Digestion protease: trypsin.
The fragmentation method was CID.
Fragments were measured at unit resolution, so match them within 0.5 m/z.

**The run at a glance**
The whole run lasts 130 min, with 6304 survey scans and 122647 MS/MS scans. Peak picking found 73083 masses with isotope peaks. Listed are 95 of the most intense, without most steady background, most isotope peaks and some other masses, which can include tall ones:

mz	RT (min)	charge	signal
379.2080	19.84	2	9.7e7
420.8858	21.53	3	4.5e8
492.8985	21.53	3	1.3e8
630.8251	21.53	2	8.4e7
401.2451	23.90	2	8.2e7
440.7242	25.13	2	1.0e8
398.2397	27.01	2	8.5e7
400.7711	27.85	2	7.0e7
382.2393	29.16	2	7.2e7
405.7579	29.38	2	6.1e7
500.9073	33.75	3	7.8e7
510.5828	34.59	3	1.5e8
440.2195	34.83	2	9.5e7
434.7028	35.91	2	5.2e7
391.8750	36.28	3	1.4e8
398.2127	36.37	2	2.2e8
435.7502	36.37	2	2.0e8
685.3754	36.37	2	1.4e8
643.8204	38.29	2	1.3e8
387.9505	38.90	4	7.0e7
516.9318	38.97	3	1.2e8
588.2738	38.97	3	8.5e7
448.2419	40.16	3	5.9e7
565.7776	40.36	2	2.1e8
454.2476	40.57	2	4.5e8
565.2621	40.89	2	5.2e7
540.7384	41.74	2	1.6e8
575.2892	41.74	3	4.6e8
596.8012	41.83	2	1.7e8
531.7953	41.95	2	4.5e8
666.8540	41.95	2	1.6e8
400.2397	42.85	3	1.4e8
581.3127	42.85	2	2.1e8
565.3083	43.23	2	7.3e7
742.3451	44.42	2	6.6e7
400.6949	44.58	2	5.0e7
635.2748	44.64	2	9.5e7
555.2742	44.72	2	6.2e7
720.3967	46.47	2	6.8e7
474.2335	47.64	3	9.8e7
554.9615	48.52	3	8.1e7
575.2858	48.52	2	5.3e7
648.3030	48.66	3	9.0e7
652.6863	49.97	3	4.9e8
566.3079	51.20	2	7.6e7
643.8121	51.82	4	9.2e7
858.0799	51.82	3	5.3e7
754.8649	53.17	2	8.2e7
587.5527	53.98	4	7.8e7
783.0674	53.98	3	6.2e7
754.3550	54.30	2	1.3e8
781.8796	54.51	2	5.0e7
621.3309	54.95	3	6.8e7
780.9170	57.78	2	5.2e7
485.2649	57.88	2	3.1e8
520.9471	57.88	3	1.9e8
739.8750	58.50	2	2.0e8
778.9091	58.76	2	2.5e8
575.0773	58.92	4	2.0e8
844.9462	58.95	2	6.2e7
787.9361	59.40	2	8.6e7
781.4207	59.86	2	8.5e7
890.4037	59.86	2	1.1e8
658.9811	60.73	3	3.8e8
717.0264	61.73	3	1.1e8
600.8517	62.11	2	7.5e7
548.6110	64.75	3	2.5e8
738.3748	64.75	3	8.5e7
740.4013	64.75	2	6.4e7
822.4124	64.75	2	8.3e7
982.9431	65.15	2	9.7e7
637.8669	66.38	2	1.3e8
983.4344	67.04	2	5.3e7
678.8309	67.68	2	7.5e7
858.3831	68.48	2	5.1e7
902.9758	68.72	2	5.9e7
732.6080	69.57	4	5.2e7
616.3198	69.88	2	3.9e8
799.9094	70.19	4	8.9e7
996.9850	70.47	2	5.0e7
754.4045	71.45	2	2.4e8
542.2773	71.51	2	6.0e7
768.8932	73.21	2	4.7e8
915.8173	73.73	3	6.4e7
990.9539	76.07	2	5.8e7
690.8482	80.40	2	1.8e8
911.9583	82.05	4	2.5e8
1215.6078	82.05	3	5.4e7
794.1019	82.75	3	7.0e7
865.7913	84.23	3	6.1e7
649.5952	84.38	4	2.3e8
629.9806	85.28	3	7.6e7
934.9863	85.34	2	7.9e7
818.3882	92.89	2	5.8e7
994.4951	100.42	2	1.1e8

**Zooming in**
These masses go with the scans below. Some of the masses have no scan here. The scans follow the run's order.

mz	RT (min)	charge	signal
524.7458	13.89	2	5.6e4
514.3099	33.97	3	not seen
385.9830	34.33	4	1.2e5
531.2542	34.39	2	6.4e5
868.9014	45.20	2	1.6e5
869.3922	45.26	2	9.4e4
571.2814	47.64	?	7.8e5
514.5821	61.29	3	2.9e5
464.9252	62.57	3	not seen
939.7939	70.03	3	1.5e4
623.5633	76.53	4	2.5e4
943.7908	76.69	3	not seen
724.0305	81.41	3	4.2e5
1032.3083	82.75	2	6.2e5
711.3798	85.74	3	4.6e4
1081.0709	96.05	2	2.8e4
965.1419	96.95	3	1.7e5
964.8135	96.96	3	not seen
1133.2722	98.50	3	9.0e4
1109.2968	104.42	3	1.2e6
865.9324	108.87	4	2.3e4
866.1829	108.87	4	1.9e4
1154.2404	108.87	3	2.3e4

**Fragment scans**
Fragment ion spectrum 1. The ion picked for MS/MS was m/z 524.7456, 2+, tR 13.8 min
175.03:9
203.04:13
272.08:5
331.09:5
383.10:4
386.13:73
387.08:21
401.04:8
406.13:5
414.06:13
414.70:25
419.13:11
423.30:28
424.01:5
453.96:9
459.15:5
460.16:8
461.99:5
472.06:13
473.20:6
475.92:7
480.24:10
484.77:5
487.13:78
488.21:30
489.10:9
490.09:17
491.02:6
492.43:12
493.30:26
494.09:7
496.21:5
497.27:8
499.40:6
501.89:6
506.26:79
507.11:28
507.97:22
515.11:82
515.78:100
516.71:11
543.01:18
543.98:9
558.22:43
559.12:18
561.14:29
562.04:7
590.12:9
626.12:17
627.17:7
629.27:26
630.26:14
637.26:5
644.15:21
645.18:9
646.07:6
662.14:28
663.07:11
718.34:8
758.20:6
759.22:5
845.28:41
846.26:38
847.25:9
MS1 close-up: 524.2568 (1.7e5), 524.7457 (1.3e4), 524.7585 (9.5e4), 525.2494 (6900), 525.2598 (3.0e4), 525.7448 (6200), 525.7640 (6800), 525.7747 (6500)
Labelled peaks: 386.13 [y(3)] | 487.13 [y(4)] | 558.22 [y(5)] | 629.27 [y(6)] | 758.20 [y(7)] | 845.28 [y(8)] | 423.30 [y(8)^2] | 203.04 [b(2)] | 419.13 [b(4)] | 490.09 [b(5)] | 561.14 [b(6)] | 662.14 [b(7)] | 759.22 [b(8)] | 401.04 [b(4)-H2O] | 472.06 [b(5)-H2O] | 644.15 [b(7)-H2O] | 175.03 [y(1) or a(2)] | 515.11 [precursor-H2O^2] | 387.08 [y(3)+i] | 488.21 [y(4)+i] | 491.02 [b(5)+i] | 559.12 [y(5)+i] | 562.04 [b(6)+i] | 630.26 [y(6)+i] | 645.18 [b(7)-H2O+i] | 663.07 [b(7)+i]
ID: TTSEAATPNR with an M+1 precursor [45%] or TTSEAATPN[Deamidated]R [35%] or other [20%]
A deamidated peptide is hard to tell from a heavier isotope of the unmodified one.

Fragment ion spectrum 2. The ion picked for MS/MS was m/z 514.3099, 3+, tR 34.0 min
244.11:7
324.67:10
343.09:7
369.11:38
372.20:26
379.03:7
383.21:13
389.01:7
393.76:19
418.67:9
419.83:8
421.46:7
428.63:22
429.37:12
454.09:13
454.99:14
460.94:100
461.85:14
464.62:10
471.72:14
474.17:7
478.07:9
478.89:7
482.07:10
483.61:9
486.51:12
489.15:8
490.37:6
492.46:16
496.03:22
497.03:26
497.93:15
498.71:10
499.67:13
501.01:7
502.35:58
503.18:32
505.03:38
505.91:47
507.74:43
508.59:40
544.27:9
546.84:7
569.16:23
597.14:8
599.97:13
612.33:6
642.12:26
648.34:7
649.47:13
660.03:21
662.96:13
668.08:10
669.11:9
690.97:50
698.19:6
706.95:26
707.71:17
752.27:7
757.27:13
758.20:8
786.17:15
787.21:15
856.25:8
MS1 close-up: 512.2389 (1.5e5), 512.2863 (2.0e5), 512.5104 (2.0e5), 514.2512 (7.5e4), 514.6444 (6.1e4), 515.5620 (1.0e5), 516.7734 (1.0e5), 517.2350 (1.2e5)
Labelled peaks: 244.11 [y(2)] | 343.09 [y(3)] | 569.16 [y(5)] | 496.03 [y(9)^2] | 544.27 [y(10)^2] | 706.95 [y(13)^2] | 648.34 [b(6)] | 324.67 [b(6)^2] | 599.97 [b(11)^2] | 649.47 [b(12)^2 or y(12)-H2O^2]
ID: KPEVPPPKVPEVPK [99%]

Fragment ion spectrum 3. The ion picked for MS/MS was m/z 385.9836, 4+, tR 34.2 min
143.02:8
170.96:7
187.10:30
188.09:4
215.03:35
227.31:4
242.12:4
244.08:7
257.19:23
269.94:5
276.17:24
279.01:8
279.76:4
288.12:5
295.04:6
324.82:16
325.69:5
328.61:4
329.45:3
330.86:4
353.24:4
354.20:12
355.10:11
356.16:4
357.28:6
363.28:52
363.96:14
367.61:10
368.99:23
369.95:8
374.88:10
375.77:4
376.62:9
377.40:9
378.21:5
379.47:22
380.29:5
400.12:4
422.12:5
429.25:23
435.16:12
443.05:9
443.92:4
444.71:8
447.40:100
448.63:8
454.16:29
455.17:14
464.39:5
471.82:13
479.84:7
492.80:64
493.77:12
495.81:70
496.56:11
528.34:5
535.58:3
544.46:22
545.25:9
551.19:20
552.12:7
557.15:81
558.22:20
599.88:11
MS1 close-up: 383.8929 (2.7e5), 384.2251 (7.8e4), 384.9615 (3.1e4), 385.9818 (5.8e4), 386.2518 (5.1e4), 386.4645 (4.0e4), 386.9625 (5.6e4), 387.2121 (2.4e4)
Same neutral mass as scan 2, in a different charge state and at about the same time. The peaks in common include that scan's b(11)^2, y(2), y(9)^2 and y(10)^2.
Labelled peaks: 244.08 [y(2)] | 447.40 [y(8)^2] | 495.81 [y(9)^2] | 544.46 [y(10)^2] | 363.28 [y(10)^3] | 454.16 [b(4)] | 551.19 [b(5)] | 599.88 [b(11)^2] | 552.12 [b(5)+i]
ID: KPEVPPPKVPEVPK [95%]

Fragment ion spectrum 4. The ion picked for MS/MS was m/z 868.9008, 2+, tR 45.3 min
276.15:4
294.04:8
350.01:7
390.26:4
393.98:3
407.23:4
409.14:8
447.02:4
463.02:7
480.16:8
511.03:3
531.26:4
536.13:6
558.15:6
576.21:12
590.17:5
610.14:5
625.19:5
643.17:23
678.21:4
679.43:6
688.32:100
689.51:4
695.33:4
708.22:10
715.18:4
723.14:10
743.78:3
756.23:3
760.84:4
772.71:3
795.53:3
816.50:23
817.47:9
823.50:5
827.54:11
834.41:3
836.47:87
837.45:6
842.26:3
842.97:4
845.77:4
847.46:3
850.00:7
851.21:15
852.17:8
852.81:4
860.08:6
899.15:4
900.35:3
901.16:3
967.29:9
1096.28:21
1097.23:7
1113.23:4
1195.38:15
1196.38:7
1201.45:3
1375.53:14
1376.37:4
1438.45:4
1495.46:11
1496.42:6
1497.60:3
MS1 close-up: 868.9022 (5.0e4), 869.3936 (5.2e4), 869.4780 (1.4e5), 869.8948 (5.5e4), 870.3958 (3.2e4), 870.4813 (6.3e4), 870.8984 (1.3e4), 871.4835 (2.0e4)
Labelled peaks: 276.15 [y(2)] | 407.23 [y(3)] | 536.13 [y(4)] | 708.22 [y(6)] | 836.47 [y(7)] | 967.29 [y(8)] | 1096.28 [y(9)] | 1195.38 [y(10)] | 1438.45 [y(13)] | 1495.46 [y(14)] | 1201.45 [b(12)] | 837.45 [y(7)+i] | 1097.23 [y(9)+i] | 1196.38 [y(10)+i] | 1496.42 [y(14)+i]
ID: IQGGSVVEMQGDEMTR [99%]

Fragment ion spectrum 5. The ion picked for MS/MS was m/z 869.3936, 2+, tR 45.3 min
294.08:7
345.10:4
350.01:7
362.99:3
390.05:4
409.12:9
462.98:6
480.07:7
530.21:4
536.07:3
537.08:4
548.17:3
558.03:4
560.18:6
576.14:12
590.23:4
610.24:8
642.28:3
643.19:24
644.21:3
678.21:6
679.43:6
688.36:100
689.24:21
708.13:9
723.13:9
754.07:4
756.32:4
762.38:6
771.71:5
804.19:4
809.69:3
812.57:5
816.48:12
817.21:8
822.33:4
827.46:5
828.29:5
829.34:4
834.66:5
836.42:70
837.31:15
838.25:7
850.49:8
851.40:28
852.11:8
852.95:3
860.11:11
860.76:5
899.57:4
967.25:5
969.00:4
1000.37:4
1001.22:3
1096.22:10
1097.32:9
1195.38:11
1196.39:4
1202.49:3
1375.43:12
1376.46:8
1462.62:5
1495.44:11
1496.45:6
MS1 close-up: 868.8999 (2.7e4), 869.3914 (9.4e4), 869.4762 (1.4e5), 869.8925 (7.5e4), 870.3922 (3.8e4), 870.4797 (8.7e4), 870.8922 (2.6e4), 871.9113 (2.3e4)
Labelled peaks: 536.07 [y(4)] | 708.13 [y(6)] | 836.42 [y(7)] | 967.25 [y(8)] | 1096.22 [y(9)] | 1195.38 [y(10)] | 1495.44 [y(14)] | 642.28 [b(7)] | 1202.49 [b(12)] | 1462.62 [b(14)] | 390.05 [y(3)-NH3] | 860.11 [precursor-H2O^2] | 837.31 [y(7)+i] | 1196.39 [y(10)+i] | 1496.45 [y(14)+i]
ID: IQ[Deamidated]GGSVVEMQGDEMTR [40%] or other [60%]

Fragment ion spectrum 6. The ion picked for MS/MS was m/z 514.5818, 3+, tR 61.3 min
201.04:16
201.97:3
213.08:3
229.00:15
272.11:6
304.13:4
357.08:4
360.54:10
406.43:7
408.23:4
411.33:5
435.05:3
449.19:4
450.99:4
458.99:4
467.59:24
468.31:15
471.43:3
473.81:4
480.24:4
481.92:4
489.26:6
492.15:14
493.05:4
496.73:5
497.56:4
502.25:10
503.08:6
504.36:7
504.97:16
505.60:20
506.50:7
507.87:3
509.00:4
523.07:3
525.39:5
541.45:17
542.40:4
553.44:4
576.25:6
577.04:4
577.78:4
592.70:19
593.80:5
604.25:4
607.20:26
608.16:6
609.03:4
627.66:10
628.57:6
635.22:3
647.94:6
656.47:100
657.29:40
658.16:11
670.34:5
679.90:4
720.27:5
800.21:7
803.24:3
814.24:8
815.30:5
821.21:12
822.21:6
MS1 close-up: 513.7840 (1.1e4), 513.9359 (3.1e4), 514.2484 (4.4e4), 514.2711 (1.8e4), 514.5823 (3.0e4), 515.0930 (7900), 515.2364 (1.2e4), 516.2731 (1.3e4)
Labelled peaks: none
ID: not identified

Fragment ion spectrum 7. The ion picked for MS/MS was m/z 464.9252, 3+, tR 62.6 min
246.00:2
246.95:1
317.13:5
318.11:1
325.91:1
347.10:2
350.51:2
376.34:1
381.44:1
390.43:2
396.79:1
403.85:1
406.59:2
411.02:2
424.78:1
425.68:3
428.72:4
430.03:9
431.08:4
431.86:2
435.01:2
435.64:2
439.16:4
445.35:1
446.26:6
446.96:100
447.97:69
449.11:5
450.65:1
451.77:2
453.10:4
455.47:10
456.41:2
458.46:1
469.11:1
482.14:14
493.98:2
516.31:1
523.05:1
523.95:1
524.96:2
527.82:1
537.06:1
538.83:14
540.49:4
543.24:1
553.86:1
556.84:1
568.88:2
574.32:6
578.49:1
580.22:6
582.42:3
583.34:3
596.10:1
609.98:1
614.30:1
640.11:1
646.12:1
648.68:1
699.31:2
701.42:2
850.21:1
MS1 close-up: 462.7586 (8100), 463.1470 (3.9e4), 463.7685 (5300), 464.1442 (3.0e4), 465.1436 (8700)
Labelled peaks: 246.00 [y(2)] | 317.13 [y(3)] | 430.03 [y(4)] | 428.72 [y(8)^2] | 425.68 [b(8)^2] | 482.14 [b(9)^2] | 538.83 [b(10)^2] | 574.32 [b(11)^2]
ID: NHDAVLEALLAAR [99%]

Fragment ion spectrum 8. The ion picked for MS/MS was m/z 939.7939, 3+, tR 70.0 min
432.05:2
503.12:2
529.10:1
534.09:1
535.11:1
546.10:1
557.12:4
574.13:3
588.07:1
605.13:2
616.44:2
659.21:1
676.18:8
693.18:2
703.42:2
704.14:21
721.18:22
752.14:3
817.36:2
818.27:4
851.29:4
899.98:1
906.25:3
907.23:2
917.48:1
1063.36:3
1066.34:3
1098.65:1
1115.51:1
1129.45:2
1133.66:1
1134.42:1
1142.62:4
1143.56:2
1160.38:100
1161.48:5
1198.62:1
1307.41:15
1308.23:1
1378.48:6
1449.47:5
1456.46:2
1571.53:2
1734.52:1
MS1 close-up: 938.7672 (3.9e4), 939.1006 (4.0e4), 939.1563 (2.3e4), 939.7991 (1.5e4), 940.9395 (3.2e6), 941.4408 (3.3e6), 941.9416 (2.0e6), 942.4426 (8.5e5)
Labelled peaks: 1142.62 [y(20)^2] | 906.25 [b(7)] | 818.27 [b(14)^2]
ID: YLQQ[Deamidated]PDC[Carbamidomethyl]LLVGTNMDNRLPLENGR [30%] or YLQ[Deamidated]QPDC[Carbamidomethyl]LLVGTNMDNRLPLENGR [25%] or other [45%]
These differ only in where the modification sits.

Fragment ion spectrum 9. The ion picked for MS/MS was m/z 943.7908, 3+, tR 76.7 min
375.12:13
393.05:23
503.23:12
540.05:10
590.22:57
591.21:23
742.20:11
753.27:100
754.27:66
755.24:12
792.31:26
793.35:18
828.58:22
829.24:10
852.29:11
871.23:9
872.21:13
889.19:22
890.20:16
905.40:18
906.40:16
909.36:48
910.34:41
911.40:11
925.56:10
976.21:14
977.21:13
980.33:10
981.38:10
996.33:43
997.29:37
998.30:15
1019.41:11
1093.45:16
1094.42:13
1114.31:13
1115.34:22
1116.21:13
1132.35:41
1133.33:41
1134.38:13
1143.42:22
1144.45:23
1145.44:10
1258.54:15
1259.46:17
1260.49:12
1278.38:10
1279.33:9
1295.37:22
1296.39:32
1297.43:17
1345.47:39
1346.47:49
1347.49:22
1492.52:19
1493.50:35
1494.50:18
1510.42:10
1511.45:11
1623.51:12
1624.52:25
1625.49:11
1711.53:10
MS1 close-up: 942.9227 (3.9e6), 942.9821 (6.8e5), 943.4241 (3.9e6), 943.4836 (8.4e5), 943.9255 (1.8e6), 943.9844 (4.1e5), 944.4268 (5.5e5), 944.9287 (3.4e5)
Labelled peaks: none
ID: no confident match

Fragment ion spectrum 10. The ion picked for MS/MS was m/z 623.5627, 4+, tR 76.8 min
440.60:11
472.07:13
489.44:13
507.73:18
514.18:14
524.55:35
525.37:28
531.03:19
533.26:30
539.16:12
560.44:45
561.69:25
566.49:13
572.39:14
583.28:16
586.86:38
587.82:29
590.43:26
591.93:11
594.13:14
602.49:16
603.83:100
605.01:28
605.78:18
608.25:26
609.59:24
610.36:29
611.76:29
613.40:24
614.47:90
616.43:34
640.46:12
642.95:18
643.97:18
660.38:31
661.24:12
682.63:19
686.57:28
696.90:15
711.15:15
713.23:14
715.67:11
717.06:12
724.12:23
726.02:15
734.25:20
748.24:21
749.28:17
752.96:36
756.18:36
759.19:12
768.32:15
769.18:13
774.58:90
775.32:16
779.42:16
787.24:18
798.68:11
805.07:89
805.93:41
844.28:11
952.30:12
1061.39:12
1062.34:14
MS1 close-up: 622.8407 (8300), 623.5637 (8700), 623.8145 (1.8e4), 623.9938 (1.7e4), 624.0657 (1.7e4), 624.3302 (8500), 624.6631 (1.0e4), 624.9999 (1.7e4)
Labelled peaks: 616.43 [y(5)] | 844.28 [y(7)] | 560.44 [y(10)^2] | 603.83 [y(11)^2] | 660.38 [y(12)^2] | 774.58 [y(21)^3] | 586.86 [b(11)^2]
ID: VASILHDDCAFLSAFGDLSKPER [90%]

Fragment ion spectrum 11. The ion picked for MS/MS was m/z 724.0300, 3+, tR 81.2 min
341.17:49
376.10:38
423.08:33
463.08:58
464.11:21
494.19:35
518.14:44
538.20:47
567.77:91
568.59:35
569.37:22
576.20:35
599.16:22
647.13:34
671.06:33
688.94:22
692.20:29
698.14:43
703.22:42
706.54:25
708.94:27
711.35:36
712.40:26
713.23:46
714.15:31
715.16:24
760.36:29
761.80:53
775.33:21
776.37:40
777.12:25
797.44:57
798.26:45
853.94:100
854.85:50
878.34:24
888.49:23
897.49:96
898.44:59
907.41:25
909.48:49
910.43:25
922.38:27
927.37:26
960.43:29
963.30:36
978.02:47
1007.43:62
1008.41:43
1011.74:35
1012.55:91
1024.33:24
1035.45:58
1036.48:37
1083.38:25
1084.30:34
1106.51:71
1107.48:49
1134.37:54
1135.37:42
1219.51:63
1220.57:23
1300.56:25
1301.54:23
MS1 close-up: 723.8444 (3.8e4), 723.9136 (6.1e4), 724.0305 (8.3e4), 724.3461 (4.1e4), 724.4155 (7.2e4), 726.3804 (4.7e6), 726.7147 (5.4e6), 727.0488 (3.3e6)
Labelled peaks: 376.10 [y(3)] | 463.08 [y(4)] | 576.20 [y(5)] | 1134.37 [y(10)] | 567.77 [y(10)^2] | 518.14 [b(4)] | 922.38 [b(7)] | 1035.45 [b(8)] | 797.44 [b(13)^2] | 853.94 [b(14)^2] | 897.49 [b(15)^2] | 1011.74 [b(17)^2] | 647.13 [y(6) or b(5)] | 688.94 [b(11)-H2O^2 or y(12)-H2O^2] | 698.14 [y(12)^2 or b(11)^2] | 761.80 [y(13)^2 or b(12)^2] | 775.33 [y(7) or b(6)] | 888.49 [b(15)-H2O^2 or y(8)-H2O] | 464.11 [y(4)+i] | 1036.48 [b(8)+i] | 1135.37 [y(10)+i]
ID: KIEFEQFLPMMQAISN[Deamidated]NK with an M+1 precursor [90%]

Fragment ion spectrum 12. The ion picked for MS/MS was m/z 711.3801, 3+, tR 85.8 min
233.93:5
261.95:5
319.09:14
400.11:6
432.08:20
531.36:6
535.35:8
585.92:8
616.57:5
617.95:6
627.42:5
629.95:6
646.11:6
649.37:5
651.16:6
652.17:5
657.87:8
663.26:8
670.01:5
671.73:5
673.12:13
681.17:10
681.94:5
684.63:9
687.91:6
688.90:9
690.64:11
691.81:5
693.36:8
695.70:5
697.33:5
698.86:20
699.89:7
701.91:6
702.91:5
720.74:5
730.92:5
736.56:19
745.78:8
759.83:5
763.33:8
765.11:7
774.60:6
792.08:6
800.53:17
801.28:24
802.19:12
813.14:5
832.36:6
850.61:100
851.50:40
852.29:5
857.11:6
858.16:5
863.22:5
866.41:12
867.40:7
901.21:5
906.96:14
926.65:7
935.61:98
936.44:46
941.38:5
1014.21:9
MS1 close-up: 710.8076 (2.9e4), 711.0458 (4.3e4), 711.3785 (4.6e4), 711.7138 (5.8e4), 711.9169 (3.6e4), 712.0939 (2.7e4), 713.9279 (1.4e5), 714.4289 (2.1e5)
Labelled peaks: 319.09 [y(3)] | 432.08 [y(8)^2] | 801.28 [y(16)^2] | 850.61 [y(17)^2] | 906.96 [y(18)^2] | 693.36 [b(14)^2] | 935.61 [b(19)^2] | 684.63 [b(14)-H2O^2]
ID: M[Oxidation]ATLVVNKLGAGVDSGRQGSR [98%]

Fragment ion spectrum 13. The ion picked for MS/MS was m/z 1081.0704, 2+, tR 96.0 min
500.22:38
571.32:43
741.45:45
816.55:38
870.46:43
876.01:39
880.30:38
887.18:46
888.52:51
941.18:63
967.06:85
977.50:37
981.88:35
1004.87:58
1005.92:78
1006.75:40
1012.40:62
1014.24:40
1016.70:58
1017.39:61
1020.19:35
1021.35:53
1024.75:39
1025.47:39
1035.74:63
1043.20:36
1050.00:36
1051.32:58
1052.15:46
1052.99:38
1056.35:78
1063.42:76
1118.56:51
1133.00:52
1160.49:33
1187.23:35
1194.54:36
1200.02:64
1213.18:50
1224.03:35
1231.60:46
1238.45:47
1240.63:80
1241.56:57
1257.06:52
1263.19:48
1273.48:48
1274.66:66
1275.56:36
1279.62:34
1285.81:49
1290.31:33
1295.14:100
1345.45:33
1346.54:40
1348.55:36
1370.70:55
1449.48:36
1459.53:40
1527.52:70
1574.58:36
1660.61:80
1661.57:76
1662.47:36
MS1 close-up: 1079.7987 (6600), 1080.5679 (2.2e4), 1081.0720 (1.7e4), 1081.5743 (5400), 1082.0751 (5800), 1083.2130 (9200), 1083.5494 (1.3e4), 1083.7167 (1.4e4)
Labelled peaks: 571.32 [y(5)] | 741.45 [y(7)] | 888.52 [y(8)] | 1118.56 [y(10)] | 1274.66 [y(12)] | 1660.61 [y(16)] | 500.22 [b(5)] | 1275.56 [y(12)+i] | 1661.57 [y(16)+i]
ID: DLTAVSNNAGVDN[Deamidated]FGLGLLLR with an M+1 precursor [55%] or DLTAVSN[Deamidated]NAGVDN[Deamidated]FGLGLLLR [20%] or DLTAVSNN[Deamidated]AGVDN[Deamidated]FGLGLLLR [15%]

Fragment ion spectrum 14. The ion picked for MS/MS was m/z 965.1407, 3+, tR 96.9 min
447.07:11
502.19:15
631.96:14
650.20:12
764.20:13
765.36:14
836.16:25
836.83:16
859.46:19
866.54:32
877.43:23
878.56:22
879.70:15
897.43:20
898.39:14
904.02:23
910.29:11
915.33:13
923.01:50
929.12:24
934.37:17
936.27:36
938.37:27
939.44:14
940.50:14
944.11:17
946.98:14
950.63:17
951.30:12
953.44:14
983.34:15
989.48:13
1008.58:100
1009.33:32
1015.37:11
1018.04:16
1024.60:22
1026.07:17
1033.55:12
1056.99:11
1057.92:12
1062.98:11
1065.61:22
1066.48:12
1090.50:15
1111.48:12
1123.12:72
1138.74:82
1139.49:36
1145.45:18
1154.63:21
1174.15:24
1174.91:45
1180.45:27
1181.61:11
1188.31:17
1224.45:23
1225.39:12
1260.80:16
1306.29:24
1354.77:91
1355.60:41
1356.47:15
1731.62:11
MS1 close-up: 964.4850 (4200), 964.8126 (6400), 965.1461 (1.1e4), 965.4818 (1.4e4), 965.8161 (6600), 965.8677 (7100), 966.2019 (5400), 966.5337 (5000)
Labelled peaks: 866.54 [y(14)^2] | 923.01 [y(15)^2] | 1008.58 [y(17)^2] | 1138.74 [y(19)^2] | 1174.15 [y(20)^2] | 1224.45 [y(21)^2] | 1306.29 [y(22)^2] | 1354.77 [y(23)^2] | 936.27 [y(24)^3] | 764.20 [b(7)] | 877.43 [b(8)] | 934.37 [b(9)] | 1139.49 [y(9)-NH3] | 859.46 [b(8)-H2O]
ID: SPPYTAFLGNLPYDVTEDSIKDFFR with an M+1 precursor [90%]

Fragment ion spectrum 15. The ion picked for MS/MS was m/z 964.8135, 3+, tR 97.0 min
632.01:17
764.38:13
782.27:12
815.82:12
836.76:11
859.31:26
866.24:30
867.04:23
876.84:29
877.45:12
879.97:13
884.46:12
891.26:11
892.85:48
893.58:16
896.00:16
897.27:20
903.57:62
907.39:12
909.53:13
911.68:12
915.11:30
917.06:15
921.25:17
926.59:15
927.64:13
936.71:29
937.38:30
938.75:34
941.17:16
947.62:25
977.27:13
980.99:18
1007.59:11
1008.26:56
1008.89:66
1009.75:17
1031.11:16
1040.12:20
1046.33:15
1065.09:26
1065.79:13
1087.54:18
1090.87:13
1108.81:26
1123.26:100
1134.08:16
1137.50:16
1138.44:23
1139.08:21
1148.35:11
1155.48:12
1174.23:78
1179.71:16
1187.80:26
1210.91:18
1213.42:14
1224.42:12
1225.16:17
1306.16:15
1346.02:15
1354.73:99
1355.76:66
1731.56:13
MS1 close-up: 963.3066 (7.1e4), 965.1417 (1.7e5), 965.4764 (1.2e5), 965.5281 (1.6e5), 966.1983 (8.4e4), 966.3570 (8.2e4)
Labelled peaks: 866.24 [y(14)^2] | 1008.89 [y(17)^2] | 1065.09 [y(18)^2] | 1174.23 [y(20)^2] | 1306.16 [y(22)^2] | 1354.73 [y(23)^2] | 903.57 [y(23)^3] | 764.38 [b(7)] | 877.45 [b(8)] | 1155.48 [b(21)^2] | 1138.44 [y(19)^2 or y(9)-H2O]
ID: SPPYTAFLGNLPYDVTEDSIKDFFR [90%]

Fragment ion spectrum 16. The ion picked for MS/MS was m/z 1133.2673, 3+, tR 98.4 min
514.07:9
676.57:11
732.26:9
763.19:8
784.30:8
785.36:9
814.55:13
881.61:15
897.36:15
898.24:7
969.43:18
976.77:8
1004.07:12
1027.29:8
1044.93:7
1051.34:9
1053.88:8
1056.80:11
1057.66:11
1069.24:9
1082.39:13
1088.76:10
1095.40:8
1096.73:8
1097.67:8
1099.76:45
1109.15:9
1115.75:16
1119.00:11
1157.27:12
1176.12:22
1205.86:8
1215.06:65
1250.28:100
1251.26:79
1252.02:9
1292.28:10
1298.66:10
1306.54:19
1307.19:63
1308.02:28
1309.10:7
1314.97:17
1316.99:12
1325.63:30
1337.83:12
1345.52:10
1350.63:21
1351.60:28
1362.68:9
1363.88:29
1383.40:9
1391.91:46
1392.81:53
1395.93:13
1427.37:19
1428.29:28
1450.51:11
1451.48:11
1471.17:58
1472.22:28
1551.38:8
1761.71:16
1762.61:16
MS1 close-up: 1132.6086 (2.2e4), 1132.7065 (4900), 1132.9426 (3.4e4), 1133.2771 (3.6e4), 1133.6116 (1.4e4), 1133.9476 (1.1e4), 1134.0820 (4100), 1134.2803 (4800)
Labelled peaks: 1350.63 [y(13)] | 1099.76 [y(21)^2] | 1215.06 [y(23)^2] | 1250.28 [y(24)^2] | 1307.19 [y(25)^2] | 1363.88 [y(26)^2] | 1391.91 [y(27)^2] | 1471.17 [y(29)^2] | 784.30 [b(8)] | 897.36 [b(9)] | 1345.52 [b(13)] | 1383.40 [y(27)-H2O^2] | 898.24 [b(9)+i]
ID: WGIVSAGLIAN[Deamidated]DFTTVLSSLPSSEHQVVAVAAR with an M+1 precursor [45%] or WGIVSAGLIANDFTTVLSSLPSSEHQ[Deamidated]VVAVAAR with an M+1 precursor [40%] or other [15%]

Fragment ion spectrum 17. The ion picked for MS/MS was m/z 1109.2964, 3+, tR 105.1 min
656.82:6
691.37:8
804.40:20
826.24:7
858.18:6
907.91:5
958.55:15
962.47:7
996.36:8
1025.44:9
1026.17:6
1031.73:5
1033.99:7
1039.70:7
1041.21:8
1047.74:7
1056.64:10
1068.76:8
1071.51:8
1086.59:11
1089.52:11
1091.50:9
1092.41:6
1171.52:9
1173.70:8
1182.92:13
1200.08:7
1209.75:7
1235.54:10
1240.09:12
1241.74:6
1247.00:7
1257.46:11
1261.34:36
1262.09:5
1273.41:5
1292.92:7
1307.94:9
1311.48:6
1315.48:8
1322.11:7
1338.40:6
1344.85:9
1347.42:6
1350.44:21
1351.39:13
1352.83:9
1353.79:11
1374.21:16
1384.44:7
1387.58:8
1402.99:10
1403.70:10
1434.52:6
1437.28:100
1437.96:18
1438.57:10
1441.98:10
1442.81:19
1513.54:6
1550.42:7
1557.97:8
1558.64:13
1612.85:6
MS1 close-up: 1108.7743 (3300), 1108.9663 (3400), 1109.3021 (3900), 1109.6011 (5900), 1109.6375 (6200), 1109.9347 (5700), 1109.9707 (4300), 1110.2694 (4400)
Labelled peaks: 1171.52 [y(10)] | 1261.34 [y(24)^2] | 1402.99 [y(27)^2] | 1557.97 [y(30)^2] | 1071.51 [y(31)^3] | 691.37 [b(7)] | 804.40 [b(8)] | 1068.76 [b(22)-H2O^2]
ID: LPPNVVAIPDVVQAATGADILVFVVPHQFIGK with an M+1 precursor [55%] or other [45%]

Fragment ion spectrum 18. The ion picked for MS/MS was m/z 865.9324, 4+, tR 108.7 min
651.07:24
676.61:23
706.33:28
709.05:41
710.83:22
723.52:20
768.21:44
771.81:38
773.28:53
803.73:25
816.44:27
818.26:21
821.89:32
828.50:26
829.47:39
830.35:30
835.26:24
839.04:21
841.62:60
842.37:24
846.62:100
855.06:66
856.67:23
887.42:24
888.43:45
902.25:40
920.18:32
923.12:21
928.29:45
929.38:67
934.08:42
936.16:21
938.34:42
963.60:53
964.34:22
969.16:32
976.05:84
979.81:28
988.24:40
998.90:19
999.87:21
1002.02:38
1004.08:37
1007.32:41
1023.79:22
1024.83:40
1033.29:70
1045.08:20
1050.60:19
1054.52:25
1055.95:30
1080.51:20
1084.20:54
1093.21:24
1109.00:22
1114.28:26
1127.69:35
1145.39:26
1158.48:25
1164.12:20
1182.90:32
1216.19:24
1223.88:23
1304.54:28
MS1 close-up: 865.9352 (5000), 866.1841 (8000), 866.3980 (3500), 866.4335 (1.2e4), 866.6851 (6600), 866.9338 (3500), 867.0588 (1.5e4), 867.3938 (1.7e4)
Labelled peaks: 706.33 [y(6)] | 1145.39 [y(9)] | 928.29 [y(15)^2] | 963.60 [y(16)^2] | 998.90 [y(17)^2] | 1055.95 [y(18)^2] | 1084.20 [y(19)^2] | 929.38 [y(25)^3] | 1093.21 [y(29)^3] | 1158.48 [b(22)^2] | 1304.54 [b(24)^2] | 818.26 [y(22)^3 or y(13)^2] | 1080.51 [b(10) or b(21)^2]
ID: LAAC[Carbamidomethyl]FLDSMATLGLAAYGYGIRYEFGIFNQK [90%]

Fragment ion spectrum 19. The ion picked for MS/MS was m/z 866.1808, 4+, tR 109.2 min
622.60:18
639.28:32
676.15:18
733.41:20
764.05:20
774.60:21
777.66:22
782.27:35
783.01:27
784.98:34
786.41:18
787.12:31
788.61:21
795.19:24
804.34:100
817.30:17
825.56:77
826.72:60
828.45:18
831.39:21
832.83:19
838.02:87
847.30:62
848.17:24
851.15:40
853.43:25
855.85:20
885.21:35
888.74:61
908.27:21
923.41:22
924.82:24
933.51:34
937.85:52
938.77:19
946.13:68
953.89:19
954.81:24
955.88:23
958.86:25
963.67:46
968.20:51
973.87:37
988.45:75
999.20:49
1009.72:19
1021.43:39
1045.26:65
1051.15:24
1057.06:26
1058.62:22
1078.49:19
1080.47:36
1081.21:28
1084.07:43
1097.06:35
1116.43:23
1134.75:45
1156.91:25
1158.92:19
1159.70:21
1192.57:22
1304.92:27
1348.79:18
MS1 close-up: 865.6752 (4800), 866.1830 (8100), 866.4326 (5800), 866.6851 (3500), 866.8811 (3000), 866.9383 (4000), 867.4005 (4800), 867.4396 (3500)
Labelled peaks: 853.43 [y(7)] | 963.67 [y(16)^2] | 999.20 [y(17)^2] | 1084.07 [y(19)^2] | 804.34 [b(16)^2] | 1158.92 [b(22)^2] | 1304.92 [b(24)^2] | 1080.47 [b(10) or b(21)^2]
ID: LAAC[Carbamidomethyl]FLDSMATLGLAAYGYGIRYEFGIFNQK with an M+1 precursor [30%] or other [70%]

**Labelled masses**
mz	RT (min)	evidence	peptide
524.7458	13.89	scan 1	TTSEAATPNR with an M+1 precursor (uncertain)
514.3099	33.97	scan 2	KPEVPPPKVPEVPK
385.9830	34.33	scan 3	KPEVPPPKVPEVPK
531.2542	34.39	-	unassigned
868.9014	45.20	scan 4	IQGGSVVEMQGDEMTR
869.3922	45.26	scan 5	IQ[Deamidated]GGSVVEMQGDEMTR (only a guess)
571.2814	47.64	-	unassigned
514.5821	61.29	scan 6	unassigned
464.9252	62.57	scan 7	NHDAVLEALLAAR
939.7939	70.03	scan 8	YLQQ[Deamidated]PDC[Carbamidomethyl]LLVGTNMDNRLPLENGR (only a guess)
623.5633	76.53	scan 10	VASILHDDCAFLSAFGDLSKPER
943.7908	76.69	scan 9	unassigned
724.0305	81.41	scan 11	KIEFEQFLPMMQAISN[Deamidated]NK with an M+1 precursor
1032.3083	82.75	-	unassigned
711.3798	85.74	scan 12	M[Oxidation]ATLVVNKLGAGVDSGRQGSR
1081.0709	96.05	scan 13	DLTAVSNNAGVDN[Deamidated]FGLGLLLR with an M+1 precursor (modification uncertain)
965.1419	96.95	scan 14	SPPYTAFLGNLPYDVTEDSIKDFFR with an M+1 precursor
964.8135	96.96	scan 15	SPPYTAFLGNLPYDVTEDSIKDFFR
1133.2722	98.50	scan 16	WGIVSAGLIAN[Deamidated]DFTTVLSSLPSSEHQVVAVAAR with an M+1 precursor (uncertain)
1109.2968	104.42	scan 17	LPPNVVAIPDVVQAATGADILVFVVPHQFIGK with an M+1 precursor (uncertain)
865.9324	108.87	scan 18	LAAC[Carbamidomethyl]FLDSMATLGLAAYGYGIRYEFGIFNQK
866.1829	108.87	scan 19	LAAC[Carbamidomethyl]FLDSMATLGLAAYGYGIRYEFGIFNQK with an M+1 precursor (only a guess)
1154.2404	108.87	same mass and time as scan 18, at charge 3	LAAC[Carbamidomethyl]FLDSMATLGLAAYGYGIRYEFGIFNQK